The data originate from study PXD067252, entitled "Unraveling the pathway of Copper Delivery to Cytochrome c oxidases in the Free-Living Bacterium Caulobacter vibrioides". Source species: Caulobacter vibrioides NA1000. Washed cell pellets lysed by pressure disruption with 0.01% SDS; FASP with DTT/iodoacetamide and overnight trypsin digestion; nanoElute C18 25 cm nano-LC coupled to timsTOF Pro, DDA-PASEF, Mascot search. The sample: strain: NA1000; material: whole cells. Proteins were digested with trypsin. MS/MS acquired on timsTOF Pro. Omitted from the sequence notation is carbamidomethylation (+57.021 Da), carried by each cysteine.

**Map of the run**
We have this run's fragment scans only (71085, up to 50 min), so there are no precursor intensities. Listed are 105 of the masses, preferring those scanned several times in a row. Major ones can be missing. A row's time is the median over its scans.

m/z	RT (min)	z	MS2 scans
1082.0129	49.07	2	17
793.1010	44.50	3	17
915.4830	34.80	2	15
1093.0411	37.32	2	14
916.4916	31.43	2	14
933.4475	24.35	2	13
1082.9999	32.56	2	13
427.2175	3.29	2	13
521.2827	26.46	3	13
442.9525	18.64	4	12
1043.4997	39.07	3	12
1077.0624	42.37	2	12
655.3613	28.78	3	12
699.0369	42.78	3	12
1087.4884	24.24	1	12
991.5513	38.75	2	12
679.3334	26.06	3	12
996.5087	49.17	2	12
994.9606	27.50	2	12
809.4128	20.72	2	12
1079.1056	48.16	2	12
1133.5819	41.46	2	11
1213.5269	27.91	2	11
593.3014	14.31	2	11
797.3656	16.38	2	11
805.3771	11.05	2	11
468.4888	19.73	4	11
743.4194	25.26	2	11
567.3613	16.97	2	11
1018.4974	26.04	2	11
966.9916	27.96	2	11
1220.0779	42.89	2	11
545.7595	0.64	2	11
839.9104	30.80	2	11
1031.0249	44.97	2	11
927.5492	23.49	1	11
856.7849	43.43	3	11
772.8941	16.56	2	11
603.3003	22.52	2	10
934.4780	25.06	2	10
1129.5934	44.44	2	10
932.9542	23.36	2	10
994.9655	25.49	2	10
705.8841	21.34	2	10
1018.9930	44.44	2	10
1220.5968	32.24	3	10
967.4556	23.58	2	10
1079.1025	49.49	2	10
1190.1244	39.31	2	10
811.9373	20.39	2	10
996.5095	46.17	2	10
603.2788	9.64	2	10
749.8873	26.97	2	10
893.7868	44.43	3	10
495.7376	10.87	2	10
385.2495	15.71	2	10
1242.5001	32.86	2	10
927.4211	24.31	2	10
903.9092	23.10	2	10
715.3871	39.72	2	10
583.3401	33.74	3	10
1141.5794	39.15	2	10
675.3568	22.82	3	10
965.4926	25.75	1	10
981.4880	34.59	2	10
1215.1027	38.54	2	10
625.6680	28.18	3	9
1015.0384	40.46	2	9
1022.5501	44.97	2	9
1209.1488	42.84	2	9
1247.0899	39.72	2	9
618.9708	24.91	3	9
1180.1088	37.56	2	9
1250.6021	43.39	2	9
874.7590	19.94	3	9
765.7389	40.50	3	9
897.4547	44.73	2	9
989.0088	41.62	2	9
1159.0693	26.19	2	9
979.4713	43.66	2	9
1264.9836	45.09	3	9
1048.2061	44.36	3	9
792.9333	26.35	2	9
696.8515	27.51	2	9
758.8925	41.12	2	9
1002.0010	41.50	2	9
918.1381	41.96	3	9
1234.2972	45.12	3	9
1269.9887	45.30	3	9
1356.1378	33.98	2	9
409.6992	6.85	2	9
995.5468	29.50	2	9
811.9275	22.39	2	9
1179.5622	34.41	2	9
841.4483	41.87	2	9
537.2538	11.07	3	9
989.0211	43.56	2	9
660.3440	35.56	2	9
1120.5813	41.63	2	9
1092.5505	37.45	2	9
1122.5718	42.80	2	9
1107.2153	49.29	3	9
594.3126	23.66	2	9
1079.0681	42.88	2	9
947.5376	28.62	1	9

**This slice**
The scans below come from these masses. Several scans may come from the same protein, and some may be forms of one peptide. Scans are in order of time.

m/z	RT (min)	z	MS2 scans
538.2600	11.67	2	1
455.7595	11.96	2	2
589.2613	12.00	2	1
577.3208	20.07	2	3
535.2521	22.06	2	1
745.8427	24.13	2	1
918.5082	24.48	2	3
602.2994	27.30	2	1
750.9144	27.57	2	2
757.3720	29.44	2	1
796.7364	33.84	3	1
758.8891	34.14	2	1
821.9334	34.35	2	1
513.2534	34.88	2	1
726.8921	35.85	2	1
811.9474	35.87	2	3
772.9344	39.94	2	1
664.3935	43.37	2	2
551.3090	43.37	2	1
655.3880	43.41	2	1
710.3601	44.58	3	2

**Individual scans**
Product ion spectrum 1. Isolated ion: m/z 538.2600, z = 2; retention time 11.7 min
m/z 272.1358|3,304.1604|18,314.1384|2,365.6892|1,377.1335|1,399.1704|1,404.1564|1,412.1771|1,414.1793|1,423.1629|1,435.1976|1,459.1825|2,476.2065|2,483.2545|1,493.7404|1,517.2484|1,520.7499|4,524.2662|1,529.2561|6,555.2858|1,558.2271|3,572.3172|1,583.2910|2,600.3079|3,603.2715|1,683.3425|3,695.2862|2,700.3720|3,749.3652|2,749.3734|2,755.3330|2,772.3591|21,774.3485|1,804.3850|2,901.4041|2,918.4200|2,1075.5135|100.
What each peak is: 304.1604 -> y2, 476.2065 -> y4, 804.3850 -> y7, 272.1358 -> b2, 600.3079 -> b5, 772.3591 -> b7, 901.4041 -> b8, 459.1825 -> y4-NH3, 583.2910 -> b5-NH3, 755.3330 -> b7-NH3, 572.3172 -> a5, 529.2561 -> parent-H2O++, 1075.5135 -> parent
Potential peptides:
#1 RDSQLGDER - 0.95
From: ATP-dependent protease subunit (CCNA_01522, A0A0H3C7K1)

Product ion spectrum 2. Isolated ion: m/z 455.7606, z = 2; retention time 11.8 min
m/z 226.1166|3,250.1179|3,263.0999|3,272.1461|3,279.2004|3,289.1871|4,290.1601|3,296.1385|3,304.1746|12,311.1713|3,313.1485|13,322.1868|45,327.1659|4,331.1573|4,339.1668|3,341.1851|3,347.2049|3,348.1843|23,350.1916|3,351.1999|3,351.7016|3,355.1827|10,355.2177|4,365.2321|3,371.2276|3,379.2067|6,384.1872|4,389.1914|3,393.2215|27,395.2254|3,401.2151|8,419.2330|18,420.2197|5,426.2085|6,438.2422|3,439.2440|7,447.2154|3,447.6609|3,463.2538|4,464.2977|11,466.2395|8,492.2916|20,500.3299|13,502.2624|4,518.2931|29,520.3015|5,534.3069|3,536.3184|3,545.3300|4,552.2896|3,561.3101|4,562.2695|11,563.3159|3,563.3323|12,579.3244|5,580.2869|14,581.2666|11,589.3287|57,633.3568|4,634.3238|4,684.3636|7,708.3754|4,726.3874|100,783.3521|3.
What each peak is: 348.1843 -> y3, 518.2931 -> y5, 589.3287 -> y6, 726.3874 -> y7, 322.1868 -> b3, 393.2215 -> b4, 492.2916 -> b5, 563.3323 -> b6, 331.1573 -> y3-NH3, 401.2151 -> y4-H2O, 708.3754 -> y7-H2O, 355.1827 -> y7-NH3++, 304.1746 -> b3-H2O, 464.2977 -> a5, 379.2067 -> internal-HAVA
Potential peptides:
#1 ALHAVASNK - 0.99
From: Uncharacterized protein (CCNA_03297, A0A0H3CCY1)

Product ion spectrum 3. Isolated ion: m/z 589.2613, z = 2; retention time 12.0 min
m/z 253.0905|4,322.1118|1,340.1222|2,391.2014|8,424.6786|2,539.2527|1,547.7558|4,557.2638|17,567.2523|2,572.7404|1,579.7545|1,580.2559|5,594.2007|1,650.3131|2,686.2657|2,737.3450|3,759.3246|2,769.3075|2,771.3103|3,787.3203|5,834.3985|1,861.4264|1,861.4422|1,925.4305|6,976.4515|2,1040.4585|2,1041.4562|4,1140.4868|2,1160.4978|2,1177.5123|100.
What each peak is: 391.2014 -> y3, 650.3131 -> y6, 737.3450 -> y7, 925.4305 -> y9, 1040.4585 -> y10, 253.0905 -> b2, 340.1222 -> b3, 686.2657 -> b7, 787.3203 -> b8, 861.4264 -> y9-CH4SO, 976.4515 -> y10-CH4SO, 322.1118 -> b3-H2O, 769.3075 -> b8-H2O, 759.3246 -> a8, 580.2559 -> parent-H2O++, 1177.5123 -> parent
Potential peptides:
#1 HDSTSTGTPM(+15.99)K - 0.99
From: S-formylglutathione hydrolase (CCNA_02600, A0A0H3CB24)

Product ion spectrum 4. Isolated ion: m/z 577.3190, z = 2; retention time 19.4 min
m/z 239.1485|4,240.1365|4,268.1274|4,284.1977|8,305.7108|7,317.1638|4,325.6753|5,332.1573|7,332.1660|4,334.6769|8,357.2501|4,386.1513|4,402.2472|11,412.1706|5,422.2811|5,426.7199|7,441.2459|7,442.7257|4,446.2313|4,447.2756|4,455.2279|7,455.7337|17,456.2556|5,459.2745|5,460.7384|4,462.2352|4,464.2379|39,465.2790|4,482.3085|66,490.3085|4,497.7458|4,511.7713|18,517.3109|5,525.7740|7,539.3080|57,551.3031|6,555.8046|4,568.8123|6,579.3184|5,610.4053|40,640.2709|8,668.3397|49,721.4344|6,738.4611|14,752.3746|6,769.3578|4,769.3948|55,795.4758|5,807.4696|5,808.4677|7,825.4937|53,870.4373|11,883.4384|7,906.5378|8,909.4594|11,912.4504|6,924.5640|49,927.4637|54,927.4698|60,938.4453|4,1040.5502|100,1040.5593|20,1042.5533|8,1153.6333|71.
What each peak is: 402.2472 -> y3, 539.3080 -> y4, 668.3397 -> y5, 334.6769 -> y5++, 769.3948 -> y6, 870.4373 -> y7, 927.4637 -> y8, 464.2379 -> y8++, 1040.5502 -> y9, 284.1977 -> b3, 325.6753 -> y5-H2O++, 752.3746 -> y6-NH3, 426.7199 -> y7-H2O++, 909.4594 -> y8-H2O, 455.2279 -> y8-H2O++, 511.7713 -> y9-H2O++, 568.8123 -> parent-NH3++, 1153.6333 -> parent
Potential peptides:
#1 ILGTTEHNIR - 0.99
From: OmpW family outer membrane cation channel (ompW, A0A0H3C811)

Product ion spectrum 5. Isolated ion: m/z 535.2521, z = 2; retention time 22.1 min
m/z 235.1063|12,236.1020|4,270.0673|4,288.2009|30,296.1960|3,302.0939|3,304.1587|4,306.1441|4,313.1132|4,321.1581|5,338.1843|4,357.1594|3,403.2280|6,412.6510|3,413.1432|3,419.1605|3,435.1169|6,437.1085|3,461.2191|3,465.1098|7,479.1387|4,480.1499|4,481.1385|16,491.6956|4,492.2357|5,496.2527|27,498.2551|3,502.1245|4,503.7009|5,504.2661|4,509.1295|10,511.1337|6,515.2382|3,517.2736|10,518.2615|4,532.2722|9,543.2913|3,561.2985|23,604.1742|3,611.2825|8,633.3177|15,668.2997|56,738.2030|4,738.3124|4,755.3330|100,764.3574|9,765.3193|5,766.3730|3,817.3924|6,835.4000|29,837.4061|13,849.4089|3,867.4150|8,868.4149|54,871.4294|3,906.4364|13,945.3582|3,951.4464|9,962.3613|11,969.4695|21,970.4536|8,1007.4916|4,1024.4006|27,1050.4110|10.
What each peak is: 304.1587 -> y2, 532.2722 -> y4, 633.3177 -> y5, 764.3574 -> y6, 835.4000 -> y7, 906.4364 -> y8, 235.1063 -> b2, 306.1441 -> b3, 515.2382 -> y4-NH3, 817.3924 -> y7-H2O
Potential peptides:
#1 YAAMTVEER - 0.98
From: Uncharacterized protein (CCNA_03297, A0A0H3CCY1)
Apparently also in the isolation window: VTLSGDASYR, charge 2, m/z 534.77; its peaks: 496.2527 -> y4, 668.2997 -> y6, 755.3330 -> y7, 868.4149 -> y8

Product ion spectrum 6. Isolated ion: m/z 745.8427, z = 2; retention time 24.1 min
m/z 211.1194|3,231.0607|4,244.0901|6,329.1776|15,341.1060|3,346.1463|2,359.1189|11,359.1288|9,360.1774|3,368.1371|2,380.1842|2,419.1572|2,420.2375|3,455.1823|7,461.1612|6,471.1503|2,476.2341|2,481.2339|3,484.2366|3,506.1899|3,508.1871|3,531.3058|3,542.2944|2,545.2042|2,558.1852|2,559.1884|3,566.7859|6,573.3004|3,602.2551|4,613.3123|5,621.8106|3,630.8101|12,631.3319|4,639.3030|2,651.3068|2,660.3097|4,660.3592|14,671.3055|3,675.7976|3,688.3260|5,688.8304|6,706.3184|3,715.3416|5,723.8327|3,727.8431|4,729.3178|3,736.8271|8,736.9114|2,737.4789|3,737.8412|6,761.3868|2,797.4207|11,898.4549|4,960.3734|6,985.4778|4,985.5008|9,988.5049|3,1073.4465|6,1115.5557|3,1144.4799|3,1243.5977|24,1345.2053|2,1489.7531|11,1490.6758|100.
What each peak is: 531.3058 -> y5, 660.3592 -> y6, 797.4207 -> y7, 898.4549 -> y8, 985.5008 -> y9, 566.7859 -> y10++, 630.8101 -> y11++, 688.3260 -> y12++, 231.0607 -> b2, 359.1189 -> b3, 506.1899 -> b4, 960.3734 -> b8, 1073.4465 -> b9, 1144.4799 -> b10, 329.1776 -> y3-H2O, 484.2366 -> y9-H2O++, 1115.5557 -> y10-NH3, 1243.5977 -> y11-NH3, 621.8106 -> y11-H2O++, 341.1060 -> b3-H2O, 736.8271 -> parent-H2O++, 1490.6758 -> parent, 688.8304 -> y12++ iso1
Potential peptides:
#1 DDQFSTHEIAEAK - 0.99
From: Uncharacterized protein (CCNA_03297, A0A0H3CCY1)

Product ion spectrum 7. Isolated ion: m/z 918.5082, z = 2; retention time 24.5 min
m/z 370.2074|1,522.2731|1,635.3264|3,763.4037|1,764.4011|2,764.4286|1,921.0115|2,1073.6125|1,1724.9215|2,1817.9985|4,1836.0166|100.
What each peak is: 764.4011 -> y8, 1073.6125 -> y11, 370.2074 -> b3, 635.3264 -> b6, 1836.0166 -> parent
Potential peptides:
#1 LQQAGHKPIVLMGGGTTK - 0.60
From: Tyrosine--tRNA ligase (tyrS, B8GWL9), if the peptide is right

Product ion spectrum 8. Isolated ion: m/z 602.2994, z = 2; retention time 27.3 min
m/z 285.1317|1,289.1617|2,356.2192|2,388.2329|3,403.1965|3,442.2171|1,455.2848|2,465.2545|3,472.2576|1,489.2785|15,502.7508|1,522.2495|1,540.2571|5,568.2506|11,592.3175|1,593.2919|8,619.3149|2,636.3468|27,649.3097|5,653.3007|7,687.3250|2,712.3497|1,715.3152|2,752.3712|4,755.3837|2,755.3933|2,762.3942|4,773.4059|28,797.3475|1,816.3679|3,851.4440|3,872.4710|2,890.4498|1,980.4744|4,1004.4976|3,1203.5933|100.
What each peak is: 289.1617 -> y2, 388.2329 -> y3, 489.2785 -> y4, 636.3468 -> y5, 773.4059 -> y6, 872.4710 -> y7, 465.2545 -> y8++, 568.2506 -> b5, 715.3152 -> b6, 816.3679 -> b7, 472.2576 -> y4-NH3, 619.3149 -> y5-NH3, 755.3933 -> y6-H2O, 540.2571 -> a5, 687.3250 -> a6, 593.2919 -> parent-H2O++, 1203.5933 -> parent
Potential peptides:
#1 (-18.01)-EYGVHFTVNR - 0.70
From: Tyrosine--tRNA ligase (tyrS, B8GWL9), if the peptide is right

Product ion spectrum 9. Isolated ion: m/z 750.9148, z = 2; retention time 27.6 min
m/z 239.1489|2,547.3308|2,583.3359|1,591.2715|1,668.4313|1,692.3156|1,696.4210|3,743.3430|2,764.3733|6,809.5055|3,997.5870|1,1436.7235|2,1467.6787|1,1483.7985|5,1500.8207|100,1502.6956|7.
What each peak is: 591.2715 -> y5, 692.3156 -> y6, 583.3359 -> b5, 696.4210 -> b6, 809.5055 -> b7, 997.5870 -> b9, 239.1489 -> b2-NH3, 1500.8207 -> parent
Potential peptides:
#1 VRPVMIITSNNEK - 0.90
From: ATP-dependent protease subunit (CCNA_01522, A0A0H3C7K1)

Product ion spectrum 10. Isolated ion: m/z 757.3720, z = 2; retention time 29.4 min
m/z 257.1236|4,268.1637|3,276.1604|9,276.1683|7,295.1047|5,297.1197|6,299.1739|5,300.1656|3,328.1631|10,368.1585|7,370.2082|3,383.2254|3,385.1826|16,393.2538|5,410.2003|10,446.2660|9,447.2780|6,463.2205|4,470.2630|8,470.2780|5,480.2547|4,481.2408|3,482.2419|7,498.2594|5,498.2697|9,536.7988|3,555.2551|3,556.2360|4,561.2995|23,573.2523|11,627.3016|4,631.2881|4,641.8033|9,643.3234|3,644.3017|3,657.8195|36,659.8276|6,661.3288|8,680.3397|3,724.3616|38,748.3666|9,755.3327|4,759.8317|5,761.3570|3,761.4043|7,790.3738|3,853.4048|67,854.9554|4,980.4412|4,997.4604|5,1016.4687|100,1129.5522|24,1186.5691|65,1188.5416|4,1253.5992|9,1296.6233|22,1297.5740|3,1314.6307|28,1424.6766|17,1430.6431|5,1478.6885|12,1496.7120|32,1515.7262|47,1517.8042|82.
What each peak is: 276.1683 -> y2, 561.2995 -> y5, 724.3616 -> y6, 853.4048 -> y7, 1016.4687 -> y8, 1129.5522 -> y9, 1186.5691 -> y10, 1314.6307 -> y11, 657.8195 -> y11++, 328.1631 -> b3, 385.1826 -> b4, 498.2697 -> b5, 661.3288 -> b6, 790.3738 -> b7, 1296.6233 -> y11-H2O, 1424.6766 -> y12-H2O, 368.1585 -> b4-NH3, 480.2547 -> b5-H2O, 481.2408 -> b5-NH3, 643.3234 -> b6-H2O, 644.3017 -> b6-NH3, 300.1656 -> a3, 748.3666 -> parent-H2O++, 257.1236 -> internal-QQ, 299.1739 -> internal-QGL, 463.2205 -> internal-GLYE
Potential peptides:
#1 AQQGLYEYDAVTR - 0.90
From: ATP-dependent protease subunit (CCNA_01522, A0A0H3C7K1)

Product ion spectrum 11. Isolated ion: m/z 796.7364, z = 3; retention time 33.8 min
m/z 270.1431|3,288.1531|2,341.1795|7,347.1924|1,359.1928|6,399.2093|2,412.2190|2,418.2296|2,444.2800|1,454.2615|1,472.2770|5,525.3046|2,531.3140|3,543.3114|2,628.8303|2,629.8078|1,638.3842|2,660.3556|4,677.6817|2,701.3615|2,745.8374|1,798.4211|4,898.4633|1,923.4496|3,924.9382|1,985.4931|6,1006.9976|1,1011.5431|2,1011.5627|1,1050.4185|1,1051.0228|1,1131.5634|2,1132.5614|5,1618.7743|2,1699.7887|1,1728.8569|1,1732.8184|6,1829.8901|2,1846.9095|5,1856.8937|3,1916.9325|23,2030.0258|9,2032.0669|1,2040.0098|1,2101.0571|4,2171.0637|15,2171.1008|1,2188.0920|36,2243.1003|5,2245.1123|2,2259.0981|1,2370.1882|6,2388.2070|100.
Compared with scan 6, the neutral mass is about 897.52 Da heavier. Recurring here: scan 6's y5, y6, y8 and y9.
What each peak is: 347.1924 -> y3, 418.2296 -> y4, 531.3140 -> y5, 660.3556 -> y6, 399.2093 -> y7++, 898.4633 -> y8, 985.4931 -> y9, 1132.5614 -> y10, 745.8374 -> y13++, 1618.7743 -> y14, 1732.8184 -> y15, 923.4496 -> y16++, 1916.9325 -> y17, 2030.0258 -> y18, 2101.0571 -> y19, 1051.0228 -> y19++, 2188.0920 -> y20, 288.1531 -> b3, 359.1928 -> b4, 472.2770 -> b5, 543.3114 -> b6, 628.8303 -> b12++, 1728.8569 -> b16, 2171.0637 -> b20, 1006.9976 -> y18-NH3++, 270.1431 -> b3-H2O, 341.1795 -> b4-H2O, 454.2615 -> b5-H2O, 525.3046 -> b6-H2O, 638.3842 -> b7-H2O, 444.2800 -> a5, 2388.2070 -> parent
Potential peptides:
#1 SLSAIALNKDDQFSTHEIAEAK - 0.99
From: Uncharacterized protein (CCNA_03297, A0A0H3CCY1)

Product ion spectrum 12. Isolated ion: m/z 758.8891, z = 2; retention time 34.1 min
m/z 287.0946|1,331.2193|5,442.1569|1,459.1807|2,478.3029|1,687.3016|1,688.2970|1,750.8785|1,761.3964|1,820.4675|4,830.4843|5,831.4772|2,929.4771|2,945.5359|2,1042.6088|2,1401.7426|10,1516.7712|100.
What each peak is: 331.2193 -> y2, 830.4843 -> y7, 1401.7426 -> y13, 287.0946 -> b3, 459.1807 -> b5, 687.3016 -> b7, 442.1569 -> b5-NH3, 1516.7712 -> parent
Potential peptides:
#1 DGNATIDLSALDRR - 0.90
From: Uncharacterized protein (CCNA_03297, A0A0H3CCY1)

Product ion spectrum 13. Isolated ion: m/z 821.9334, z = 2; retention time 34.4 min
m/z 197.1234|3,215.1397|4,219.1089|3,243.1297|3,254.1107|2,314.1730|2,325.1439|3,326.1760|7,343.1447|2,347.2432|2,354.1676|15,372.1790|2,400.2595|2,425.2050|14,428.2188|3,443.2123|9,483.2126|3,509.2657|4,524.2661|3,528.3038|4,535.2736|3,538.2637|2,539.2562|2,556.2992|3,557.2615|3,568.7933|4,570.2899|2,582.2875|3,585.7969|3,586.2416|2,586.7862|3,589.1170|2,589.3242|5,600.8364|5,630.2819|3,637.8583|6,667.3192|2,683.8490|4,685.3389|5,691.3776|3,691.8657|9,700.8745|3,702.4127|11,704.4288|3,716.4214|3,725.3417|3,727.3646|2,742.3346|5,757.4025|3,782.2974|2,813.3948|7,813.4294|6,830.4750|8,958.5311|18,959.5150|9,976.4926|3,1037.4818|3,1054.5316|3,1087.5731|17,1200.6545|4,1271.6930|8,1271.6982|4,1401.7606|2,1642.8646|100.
What each peak is: 589.3242 -> y5, 702.4127 -> y6, 830.4750 -> y7, 958.5311 -> y9, 1087.5731 -> y10, 1200.6545 -> y11, 600.8364 -> y11++, 1271.6930 -> y12, 700.8745 -> y13++, 757.4025 -> y14++, 243.1297 -> b2, 372.1790 -> b3, 443.2123 -> b4, 556.2992 -> b5, 685.3389 -> b6, 813.3948 -> b8, 1054.5316 -> b10, 691.8657 -> y13-H2O++, 354.1676 -> b3-H2O, 425.2050 -> b4-H2O, 667.3192 -> b6-H2O, 215.1397 -> a2, 528.3038 -> a5, 813.4294 -> parent-NH3++, 1642.8646 -> parent, 314.1730 -> internal-LEA
Potential peptides:
#1 ELEALEGAQINEAKK - 0.99
From: Tyrosine--tRNA ligase (tyrS, B8GWL9)

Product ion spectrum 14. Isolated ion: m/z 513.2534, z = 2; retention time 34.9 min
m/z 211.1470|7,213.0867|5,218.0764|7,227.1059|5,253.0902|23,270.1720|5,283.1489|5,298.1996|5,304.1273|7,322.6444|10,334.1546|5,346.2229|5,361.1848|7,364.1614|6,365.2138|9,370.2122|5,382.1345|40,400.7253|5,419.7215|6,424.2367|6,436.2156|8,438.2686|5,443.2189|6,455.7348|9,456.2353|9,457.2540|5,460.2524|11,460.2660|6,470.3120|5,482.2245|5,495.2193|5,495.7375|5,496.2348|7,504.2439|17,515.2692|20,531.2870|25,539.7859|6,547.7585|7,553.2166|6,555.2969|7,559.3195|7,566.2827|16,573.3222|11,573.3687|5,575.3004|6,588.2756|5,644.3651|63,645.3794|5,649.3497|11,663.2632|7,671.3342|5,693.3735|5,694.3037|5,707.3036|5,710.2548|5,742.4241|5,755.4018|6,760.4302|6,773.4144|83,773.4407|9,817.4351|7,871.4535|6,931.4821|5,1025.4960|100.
What each peak is: 361.1848 -> y3, 460.2524 -> y4, 644.3651 -> y6, 773.4144 -> y7, 455.7348 -> y8++, 253.0902 -> b2, 382.1345 -> b3, 443.2189 -> y4-NH3, 755.4018 -> y7-H2O, 504.2439 -> parent-H2O++, 1025.4960 -> parent, 456.2353 -> y8++ iso1
Potential peptides:
#1 DHEALVEGR - 0.85
#2 DHELAVEGR - 0.15
The order of two neighbouring residues is in doubt.
From: a variant or close relative of Uncharacterized protein (CCNA_03297, A0A0H3CCY1)

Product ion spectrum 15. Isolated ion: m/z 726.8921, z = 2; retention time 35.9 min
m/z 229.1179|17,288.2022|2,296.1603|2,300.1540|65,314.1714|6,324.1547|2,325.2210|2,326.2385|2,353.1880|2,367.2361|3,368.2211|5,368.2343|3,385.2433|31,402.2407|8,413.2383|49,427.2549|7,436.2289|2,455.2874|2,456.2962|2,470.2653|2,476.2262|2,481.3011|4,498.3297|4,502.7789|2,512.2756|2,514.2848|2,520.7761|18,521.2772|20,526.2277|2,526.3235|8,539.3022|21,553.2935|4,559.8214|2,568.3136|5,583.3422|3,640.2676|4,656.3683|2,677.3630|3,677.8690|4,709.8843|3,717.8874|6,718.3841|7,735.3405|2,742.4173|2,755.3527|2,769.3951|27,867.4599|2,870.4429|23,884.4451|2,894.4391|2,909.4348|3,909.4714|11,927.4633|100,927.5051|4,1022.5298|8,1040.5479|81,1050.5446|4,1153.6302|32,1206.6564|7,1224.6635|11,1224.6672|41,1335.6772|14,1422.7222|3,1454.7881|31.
Against scan 4, the neutral mass is about 299.15 Da heavier. Recurring here: that scan's y3, y4, y6, y7, y8 and y9. Shifted by that mass: scan 4's b3 to 583.3422 (b6 here).
What each peak is: 288.2022 -> y2, 402.2407 -> y3, 539.3022 -> y4, 769.3951 -> y6, 870.4429 -> y7, 927.4633 -> y8, 1040.5479 -> y9, 520.7761 -> y9++, 1153.6302 -> y10, 1224.6672 -> y11, 677.3630 -> y12++, 229.1179 -> b2, 300.1540 -> b3, 413.2383 -> b4, 526.3235 -> b5, 583.3422 -> b6, 1022.5298 -> y9-H2O, 568.3136 -> y10-H2O++, 1206.6564 -> y11-H2O, 385.2433 -> a4, 498.3297 -> a5, 717.8874 -> parent-H2O++, 718.3841 -> parent-NH3++, 296.1603 -> internal-EAI-H2O, 314.1714 -> internal-EAI, 427.2549 -> internal-EAIL, 521.2772 -> y9++ iso1, 677.8690 -> y12++ iso1
Potential peptides:
#1 VEAILGTTEHNIR - 0.99
From: OmpW family outer membrane cation channel (ompW, A0A0H3C811)

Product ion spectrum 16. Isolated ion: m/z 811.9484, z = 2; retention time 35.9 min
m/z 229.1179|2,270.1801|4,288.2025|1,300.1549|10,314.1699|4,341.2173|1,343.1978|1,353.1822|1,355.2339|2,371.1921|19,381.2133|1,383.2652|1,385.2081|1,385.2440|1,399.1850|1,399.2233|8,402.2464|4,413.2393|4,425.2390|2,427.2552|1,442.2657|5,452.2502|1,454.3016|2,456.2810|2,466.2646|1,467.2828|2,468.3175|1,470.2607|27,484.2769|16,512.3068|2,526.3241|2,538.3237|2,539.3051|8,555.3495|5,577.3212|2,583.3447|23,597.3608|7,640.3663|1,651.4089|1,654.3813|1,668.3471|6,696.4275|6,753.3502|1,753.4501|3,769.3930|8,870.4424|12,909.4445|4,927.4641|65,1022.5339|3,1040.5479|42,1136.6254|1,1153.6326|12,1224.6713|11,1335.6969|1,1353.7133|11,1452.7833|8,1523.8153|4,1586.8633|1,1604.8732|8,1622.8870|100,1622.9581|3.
Against scan 15, the neutral mass is about 170.11 Da heavier. The peaks in common include scan 15's y3, y4, y6, y7, y8, y9, y10 and y11. Moved by the same mass: that scan's b2 to 399.2233 (b4 here), b3 to 470.2607 (b5 here), b4 to 583.3447 (b6 here), b5 to 696.4275 (b7 here), b6 to 753.4501 (b8 here).
What each peak is: 288.2025 -> y2, 402.2464 -> y3, 539.3051 -> y4, 668.3471 -> y5, 769.3930 -> y6, 870.4424 -> y7, 927.4641 -> y8, 1040.5479 -> y9, 1153.6326 -> y10, 577.3212 -> y10++, 1224.6713 -> y11, 1353.7133 -> y12, 1452.7833 -> y13, 1523.8153 -> y14, 270.1801 -> b3, 399.2233 -> b4, 470.2607 -> b5, 583.3447 -> b6, 696.4275 -> b7, 753.4501 -> b8, 1335.6969 -> b13, 1022.5339 -> y9-H2O, 381.2133 -> b4-H2O, 452.2502 -> b5-H2O, 442.2657 -> a5, 555.3495 -> a6, 1622.8870 -> parent, 229.1179 -> internal-VE, 300.1549 -> internal-AVE, 314.1699 -> internal-EAI, 355.2339 -> internal-AILG, 371.1921 -> internal-AVEA, 385.2440 -> internal-ILGT, 413.2393 -> internal-VEAI, 427.2552 -> internal-EAIL
Potential peptides:
#1 VAVEAILGTTEHNIR - 0.99
From: OmpW family outer membrane cation channel (ompW, A0A0H3C811)

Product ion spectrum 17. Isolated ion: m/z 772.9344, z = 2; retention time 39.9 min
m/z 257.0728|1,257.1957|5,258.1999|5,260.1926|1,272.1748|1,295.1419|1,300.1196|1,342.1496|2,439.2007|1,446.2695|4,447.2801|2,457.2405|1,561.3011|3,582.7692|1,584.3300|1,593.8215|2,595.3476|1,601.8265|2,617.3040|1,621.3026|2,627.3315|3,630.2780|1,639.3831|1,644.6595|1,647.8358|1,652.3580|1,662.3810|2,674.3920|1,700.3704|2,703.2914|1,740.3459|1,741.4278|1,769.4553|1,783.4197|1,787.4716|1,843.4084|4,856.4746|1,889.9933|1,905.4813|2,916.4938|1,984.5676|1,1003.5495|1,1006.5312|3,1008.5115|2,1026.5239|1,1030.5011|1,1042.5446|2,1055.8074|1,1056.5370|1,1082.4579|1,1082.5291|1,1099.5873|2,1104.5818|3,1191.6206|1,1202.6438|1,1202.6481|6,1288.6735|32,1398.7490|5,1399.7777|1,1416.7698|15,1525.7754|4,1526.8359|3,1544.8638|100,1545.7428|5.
What each peak is: 260.1926 -> y2, 446.2695 -> y3, 561.3011 -> y4, 674.3920 -> y5, 787.4716 -> y6, 1003.5495 -> y8, 1104.5818 -> y9, 1191.6206 -> y10, 1288.6735 -> y11, 1416.7698 -> y12, 257.1957 -> b2, 984.5676 -> b9, 1099.5873 -> b10, 1398.7490 -> b12, 769.4553 -> y6-H2O, 700.3704 -> y12-NH3++, 1544.8638 -> parent
Potential peptides:
#1 KKPSTSELLDWLK - 0.99
From: ATP-dependent protease subunit (CCNA_01522, A0A0H3C7K1)

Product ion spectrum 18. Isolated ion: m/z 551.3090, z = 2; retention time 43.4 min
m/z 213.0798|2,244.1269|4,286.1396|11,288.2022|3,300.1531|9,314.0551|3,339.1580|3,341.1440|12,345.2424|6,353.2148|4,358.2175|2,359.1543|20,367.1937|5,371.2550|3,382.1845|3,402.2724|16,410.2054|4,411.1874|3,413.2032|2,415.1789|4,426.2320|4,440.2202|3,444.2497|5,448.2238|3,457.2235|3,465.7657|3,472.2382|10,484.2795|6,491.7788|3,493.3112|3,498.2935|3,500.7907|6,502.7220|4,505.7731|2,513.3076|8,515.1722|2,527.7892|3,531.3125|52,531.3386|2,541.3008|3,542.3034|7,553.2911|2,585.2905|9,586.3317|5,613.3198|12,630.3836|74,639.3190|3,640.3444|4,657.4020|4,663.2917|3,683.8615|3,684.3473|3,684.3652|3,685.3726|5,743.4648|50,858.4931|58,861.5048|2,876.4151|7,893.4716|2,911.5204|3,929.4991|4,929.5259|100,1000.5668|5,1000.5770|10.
What each peak is: 402.2724 -> y4, 531.3125 -> y5, 630.3836 -> y6, 743.4648 -> y7, 858.4931 -> y8, 929.5259 -> y9, 1000.5668 -> y10, 500.7907 -> y10++, 244.1269 -> b3, 359.1543 -> b4, 472.2382 -> b5, 513.3076 -> y5-H2O, 911.5204 -> y9-H2O, 491.7788 -> y10-H2O++, 341.1440 -> b4-H2O, 553.2911 -> b6-H2O, 542.3034 -> parent-H2O++, 286.1396 -> internal-VEG, 300.1531 -> internal-ADL
Potential peptides:
#1 TAADLVEGVVK - 0.99
From: Tyrosine--tRNA ligase (tyrS, B8GWL9)

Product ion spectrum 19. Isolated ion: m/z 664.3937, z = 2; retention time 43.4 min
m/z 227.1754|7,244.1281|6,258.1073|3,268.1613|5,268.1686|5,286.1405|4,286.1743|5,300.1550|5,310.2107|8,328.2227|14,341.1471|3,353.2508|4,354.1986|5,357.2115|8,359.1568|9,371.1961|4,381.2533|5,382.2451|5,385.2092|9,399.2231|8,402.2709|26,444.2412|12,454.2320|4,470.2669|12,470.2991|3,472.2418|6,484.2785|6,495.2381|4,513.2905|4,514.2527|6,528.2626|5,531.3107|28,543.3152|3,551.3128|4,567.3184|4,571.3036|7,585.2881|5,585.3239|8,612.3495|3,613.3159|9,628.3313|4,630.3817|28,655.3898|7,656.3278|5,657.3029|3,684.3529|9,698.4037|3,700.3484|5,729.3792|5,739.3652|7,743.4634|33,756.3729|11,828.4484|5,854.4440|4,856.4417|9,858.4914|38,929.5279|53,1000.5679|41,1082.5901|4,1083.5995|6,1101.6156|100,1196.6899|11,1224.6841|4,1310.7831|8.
Compared with scan 18, this peptide measures about 226.17 Da heavier. Recurring here: that scan's y4, y5, y6, y7, y8, y9 and y10. Moved by the same mass: that scan's b3 to 470.2991 (b5 here), b4 to 585.3239 (b6 here), b5 to 698.4037 (b7 here).
What each peak is: 402.2709 -> y4, 531.3107 -> y5, 630.3817 -> y6, 743.4634 -> y7, 858.4914 -> y8, 929.5279 -> y9, 1000.5679 -> y10, 1101.6156 -> y11, 551.3128 -> y11++, 227.1754 -> b2, 328.2227 -> b3, 470.2991 -> b5, 585.3239 -> b6, 698.4037 -> b7, 1083.5995 -> y11-H2O, 1196.6899 -> y12-H2O, 310.2107 -> b3-H2O, 381.2533 -> b4-H2O, 567.3184 -> b6-H2O, 655.3898 -> parent-H2O++, 244.1281 -> internal-TAA, 258.1073 -> internal-AAD, 286.1405 -> internal-VEG, 286.1743 -> internal-ITA, 300.1550 -> internal-ADL, 357.2115 -> internal-ITAA, 359.1568 -> internal-TAAD, 385.2092 -> internal-VEGV, 399.2231 -> internal-ADLV
Potential peptides:
#1 LITAADLVEGVVK - 0.99
From: Tyrosine--tRNA ligase (tyrS, B8GWL9)

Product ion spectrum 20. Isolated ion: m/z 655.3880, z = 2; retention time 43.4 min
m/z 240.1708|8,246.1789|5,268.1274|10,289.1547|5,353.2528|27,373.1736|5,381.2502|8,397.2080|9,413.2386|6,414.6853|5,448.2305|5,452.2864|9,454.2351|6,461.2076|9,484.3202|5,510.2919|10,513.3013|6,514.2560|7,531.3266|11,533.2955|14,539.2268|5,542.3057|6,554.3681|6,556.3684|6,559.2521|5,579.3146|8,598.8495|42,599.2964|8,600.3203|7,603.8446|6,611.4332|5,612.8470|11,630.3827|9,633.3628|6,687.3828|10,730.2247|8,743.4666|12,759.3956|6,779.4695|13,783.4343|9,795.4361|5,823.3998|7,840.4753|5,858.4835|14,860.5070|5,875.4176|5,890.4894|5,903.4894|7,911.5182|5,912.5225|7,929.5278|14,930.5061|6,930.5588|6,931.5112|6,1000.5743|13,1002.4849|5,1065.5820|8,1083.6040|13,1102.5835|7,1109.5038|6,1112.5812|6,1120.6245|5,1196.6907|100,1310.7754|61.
Compared with scan 19, the neutral mass is about 18.01 Da lighter. Recurring here: scan 19's y6, y7, y9 and y10. Shifted by that mass, divided by the ion's charge: scan 19's b5 to 452.2864, y11 to 1083.6040, y11++ to 542.3057.
What each peak is: 246.1789 -> y2, 630.3827 -> y6, 743.4666 -> y7, 929.5278 -> y9, 1000.5743 -> y10, 1083.6040 -> y11, 542.3057 -> y11++, 1196.6907 -> y12, 598.8495 -> y12++, 381.2502 -> b4, 452.2864 -> b5, 779.4695 -> b8, 513.3013 -> y5-H2O, 840.4753 -> y8-H2O, 911.5182 -> y9-H2O, 533.2955 -> y11-H2O++, 353.2528 -> a4
Potential peptides:
#1 LIT(-18.01)AADLVEGVVK - 0.90
From: Tyrosine--tRNA ligase (tyrS, B8GWL9)

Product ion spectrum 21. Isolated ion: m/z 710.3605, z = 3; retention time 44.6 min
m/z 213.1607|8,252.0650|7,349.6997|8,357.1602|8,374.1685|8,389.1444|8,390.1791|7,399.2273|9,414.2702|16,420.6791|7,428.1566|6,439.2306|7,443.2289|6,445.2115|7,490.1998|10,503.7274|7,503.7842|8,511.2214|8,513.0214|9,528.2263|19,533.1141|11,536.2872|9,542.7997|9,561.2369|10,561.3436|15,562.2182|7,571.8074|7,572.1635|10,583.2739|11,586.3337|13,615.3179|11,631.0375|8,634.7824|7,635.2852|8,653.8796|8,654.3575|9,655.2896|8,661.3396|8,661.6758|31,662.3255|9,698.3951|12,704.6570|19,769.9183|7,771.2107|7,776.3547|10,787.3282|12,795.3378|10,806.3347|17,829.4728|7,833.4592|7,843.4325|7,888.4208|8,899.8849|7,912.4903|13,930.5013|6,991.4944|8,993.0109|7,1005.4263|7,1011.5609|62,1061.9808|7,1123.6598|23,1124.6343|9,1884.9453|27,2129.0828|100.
What each peak is: 414.2702 -> y4, 561.3436 -> y5, 698.3951 -> y6, 349.6997 -> y6++, 912.4903 -> y8, 1011.5609 -> y9, 1124.6343 -> y10, 1884.9453 -> y17, 991.4944 -> y18++, 661.3396 -> y18+++, 374.1685 -> b3, 445.2115 -> b4, 806.3347 -> b7, 1005.4263 -> b9, 769.9183 -> y14-NH3++, 776.3547 -> b14-NH3++, 528.2263 -> internal-PEAET
Potential peptides:
#1 FPEAETMQAIVDVHFPGIK - 0.99
From: ATP-dependent protease subunit (CCNA_01522, A0A0H3C7K1)

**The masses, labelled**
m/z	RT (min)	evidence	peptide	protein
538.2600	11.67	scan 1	RDSQLGDER	ATP-dependent protease subunit (A0A0H3C7K1)
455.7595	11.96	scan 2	ALHAVASNK	Uncharacterized protein (A0A0H3CCY1)
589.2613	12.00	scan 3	HDSTSTGTPM(+15.99)K	S-formylglutathione hydrolase (A0A0H3CB24)
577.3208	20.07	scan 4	ILGTTEHNIR	ompW
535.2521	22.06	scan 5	YAAMTVEER	Uncharacterized protein (A0A0H3CCY1)
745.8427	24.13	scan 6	DDQFSTHEIAEAK	Uncharacterized protein (A0A0H3CCY1)
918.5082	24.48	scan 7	LQQAGHKPIVLMGGGTTK (uncertain)	tyrS, if the peptide is right
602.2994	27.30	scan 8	(-18.01)-EYGVHFTVNR (uncertain)	tyrS, if the peptide is right
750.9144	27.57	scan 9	VRPVMIITSNNEK	ATP-dependent protease subunit (A0A0H3C7K1)
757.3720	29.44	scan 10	AQQGLYEYDAVTR	ATP-dependent protease subunit (A0A0H3C7K1)
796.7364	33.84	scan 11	SLSAIALNKDDQFSTHEIAEAK	Uncharacterized protein (A0A0H3CCY1)
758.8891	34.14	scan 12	DGNATIDLSALDRR	Uncharacterized protein (A0A0H3CCY1)
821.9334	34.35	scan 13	ELEALEGAQINEAKK	tyrS
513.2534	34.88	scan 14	DHEALVEGR	a variant or close relative of Uncharacterized protein (A0A0H3CCY1)
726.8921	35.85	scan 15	VEAILGTTEHNIR	ompW
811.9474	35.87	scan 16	VAVEAILGTTEHNIR	ompW
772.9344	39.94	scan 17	KKPSTSELLDWLK	ATP-dependent protease subunit (A0A0H3C7K1)
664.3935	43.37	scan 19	LITAADLVEGVVK	tyrS
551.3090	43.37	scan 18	TAADLVEGVVK	tyrS
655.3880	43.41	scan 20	LIT(-18.01)AADLVEGVVK	tyrS
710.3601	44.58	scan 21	FPEAETMQAIVDVHFPGIK	ATP-dependent protease subunit (A0A0H3C7K1)

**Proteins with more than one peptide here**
- Scans 1, 9, 10, 17 and 21: 5 peptides of ATP-dependent protease subunit (CCNA_01522, A0A0H3C7K1). These scans cover residues 67-79, 81-89, 152-164, 181-199 and 221-233 of its 289 residues.
- Scans 2, 5, 6, 11, 12 and 14: 6 peptides of Uncharacterized protein (CCNA_03297, A0A0H3CCY1) or of its close relatives.
- Scans 4, 15 and 16: 3 peptides of OmpW family outer membrane cation channel (ompW, A0A0H3C811). These scans cover residues 81-95 of its 214 residues.
- Scans 13, 18, 19 and 20: 3 peptides of Tyrosine--tRNA ligase (tyrS, B8GWL9). These scans cover residues 289-303 and 393-405 of its 419 residues. Scans 7 and 8 may belong here too.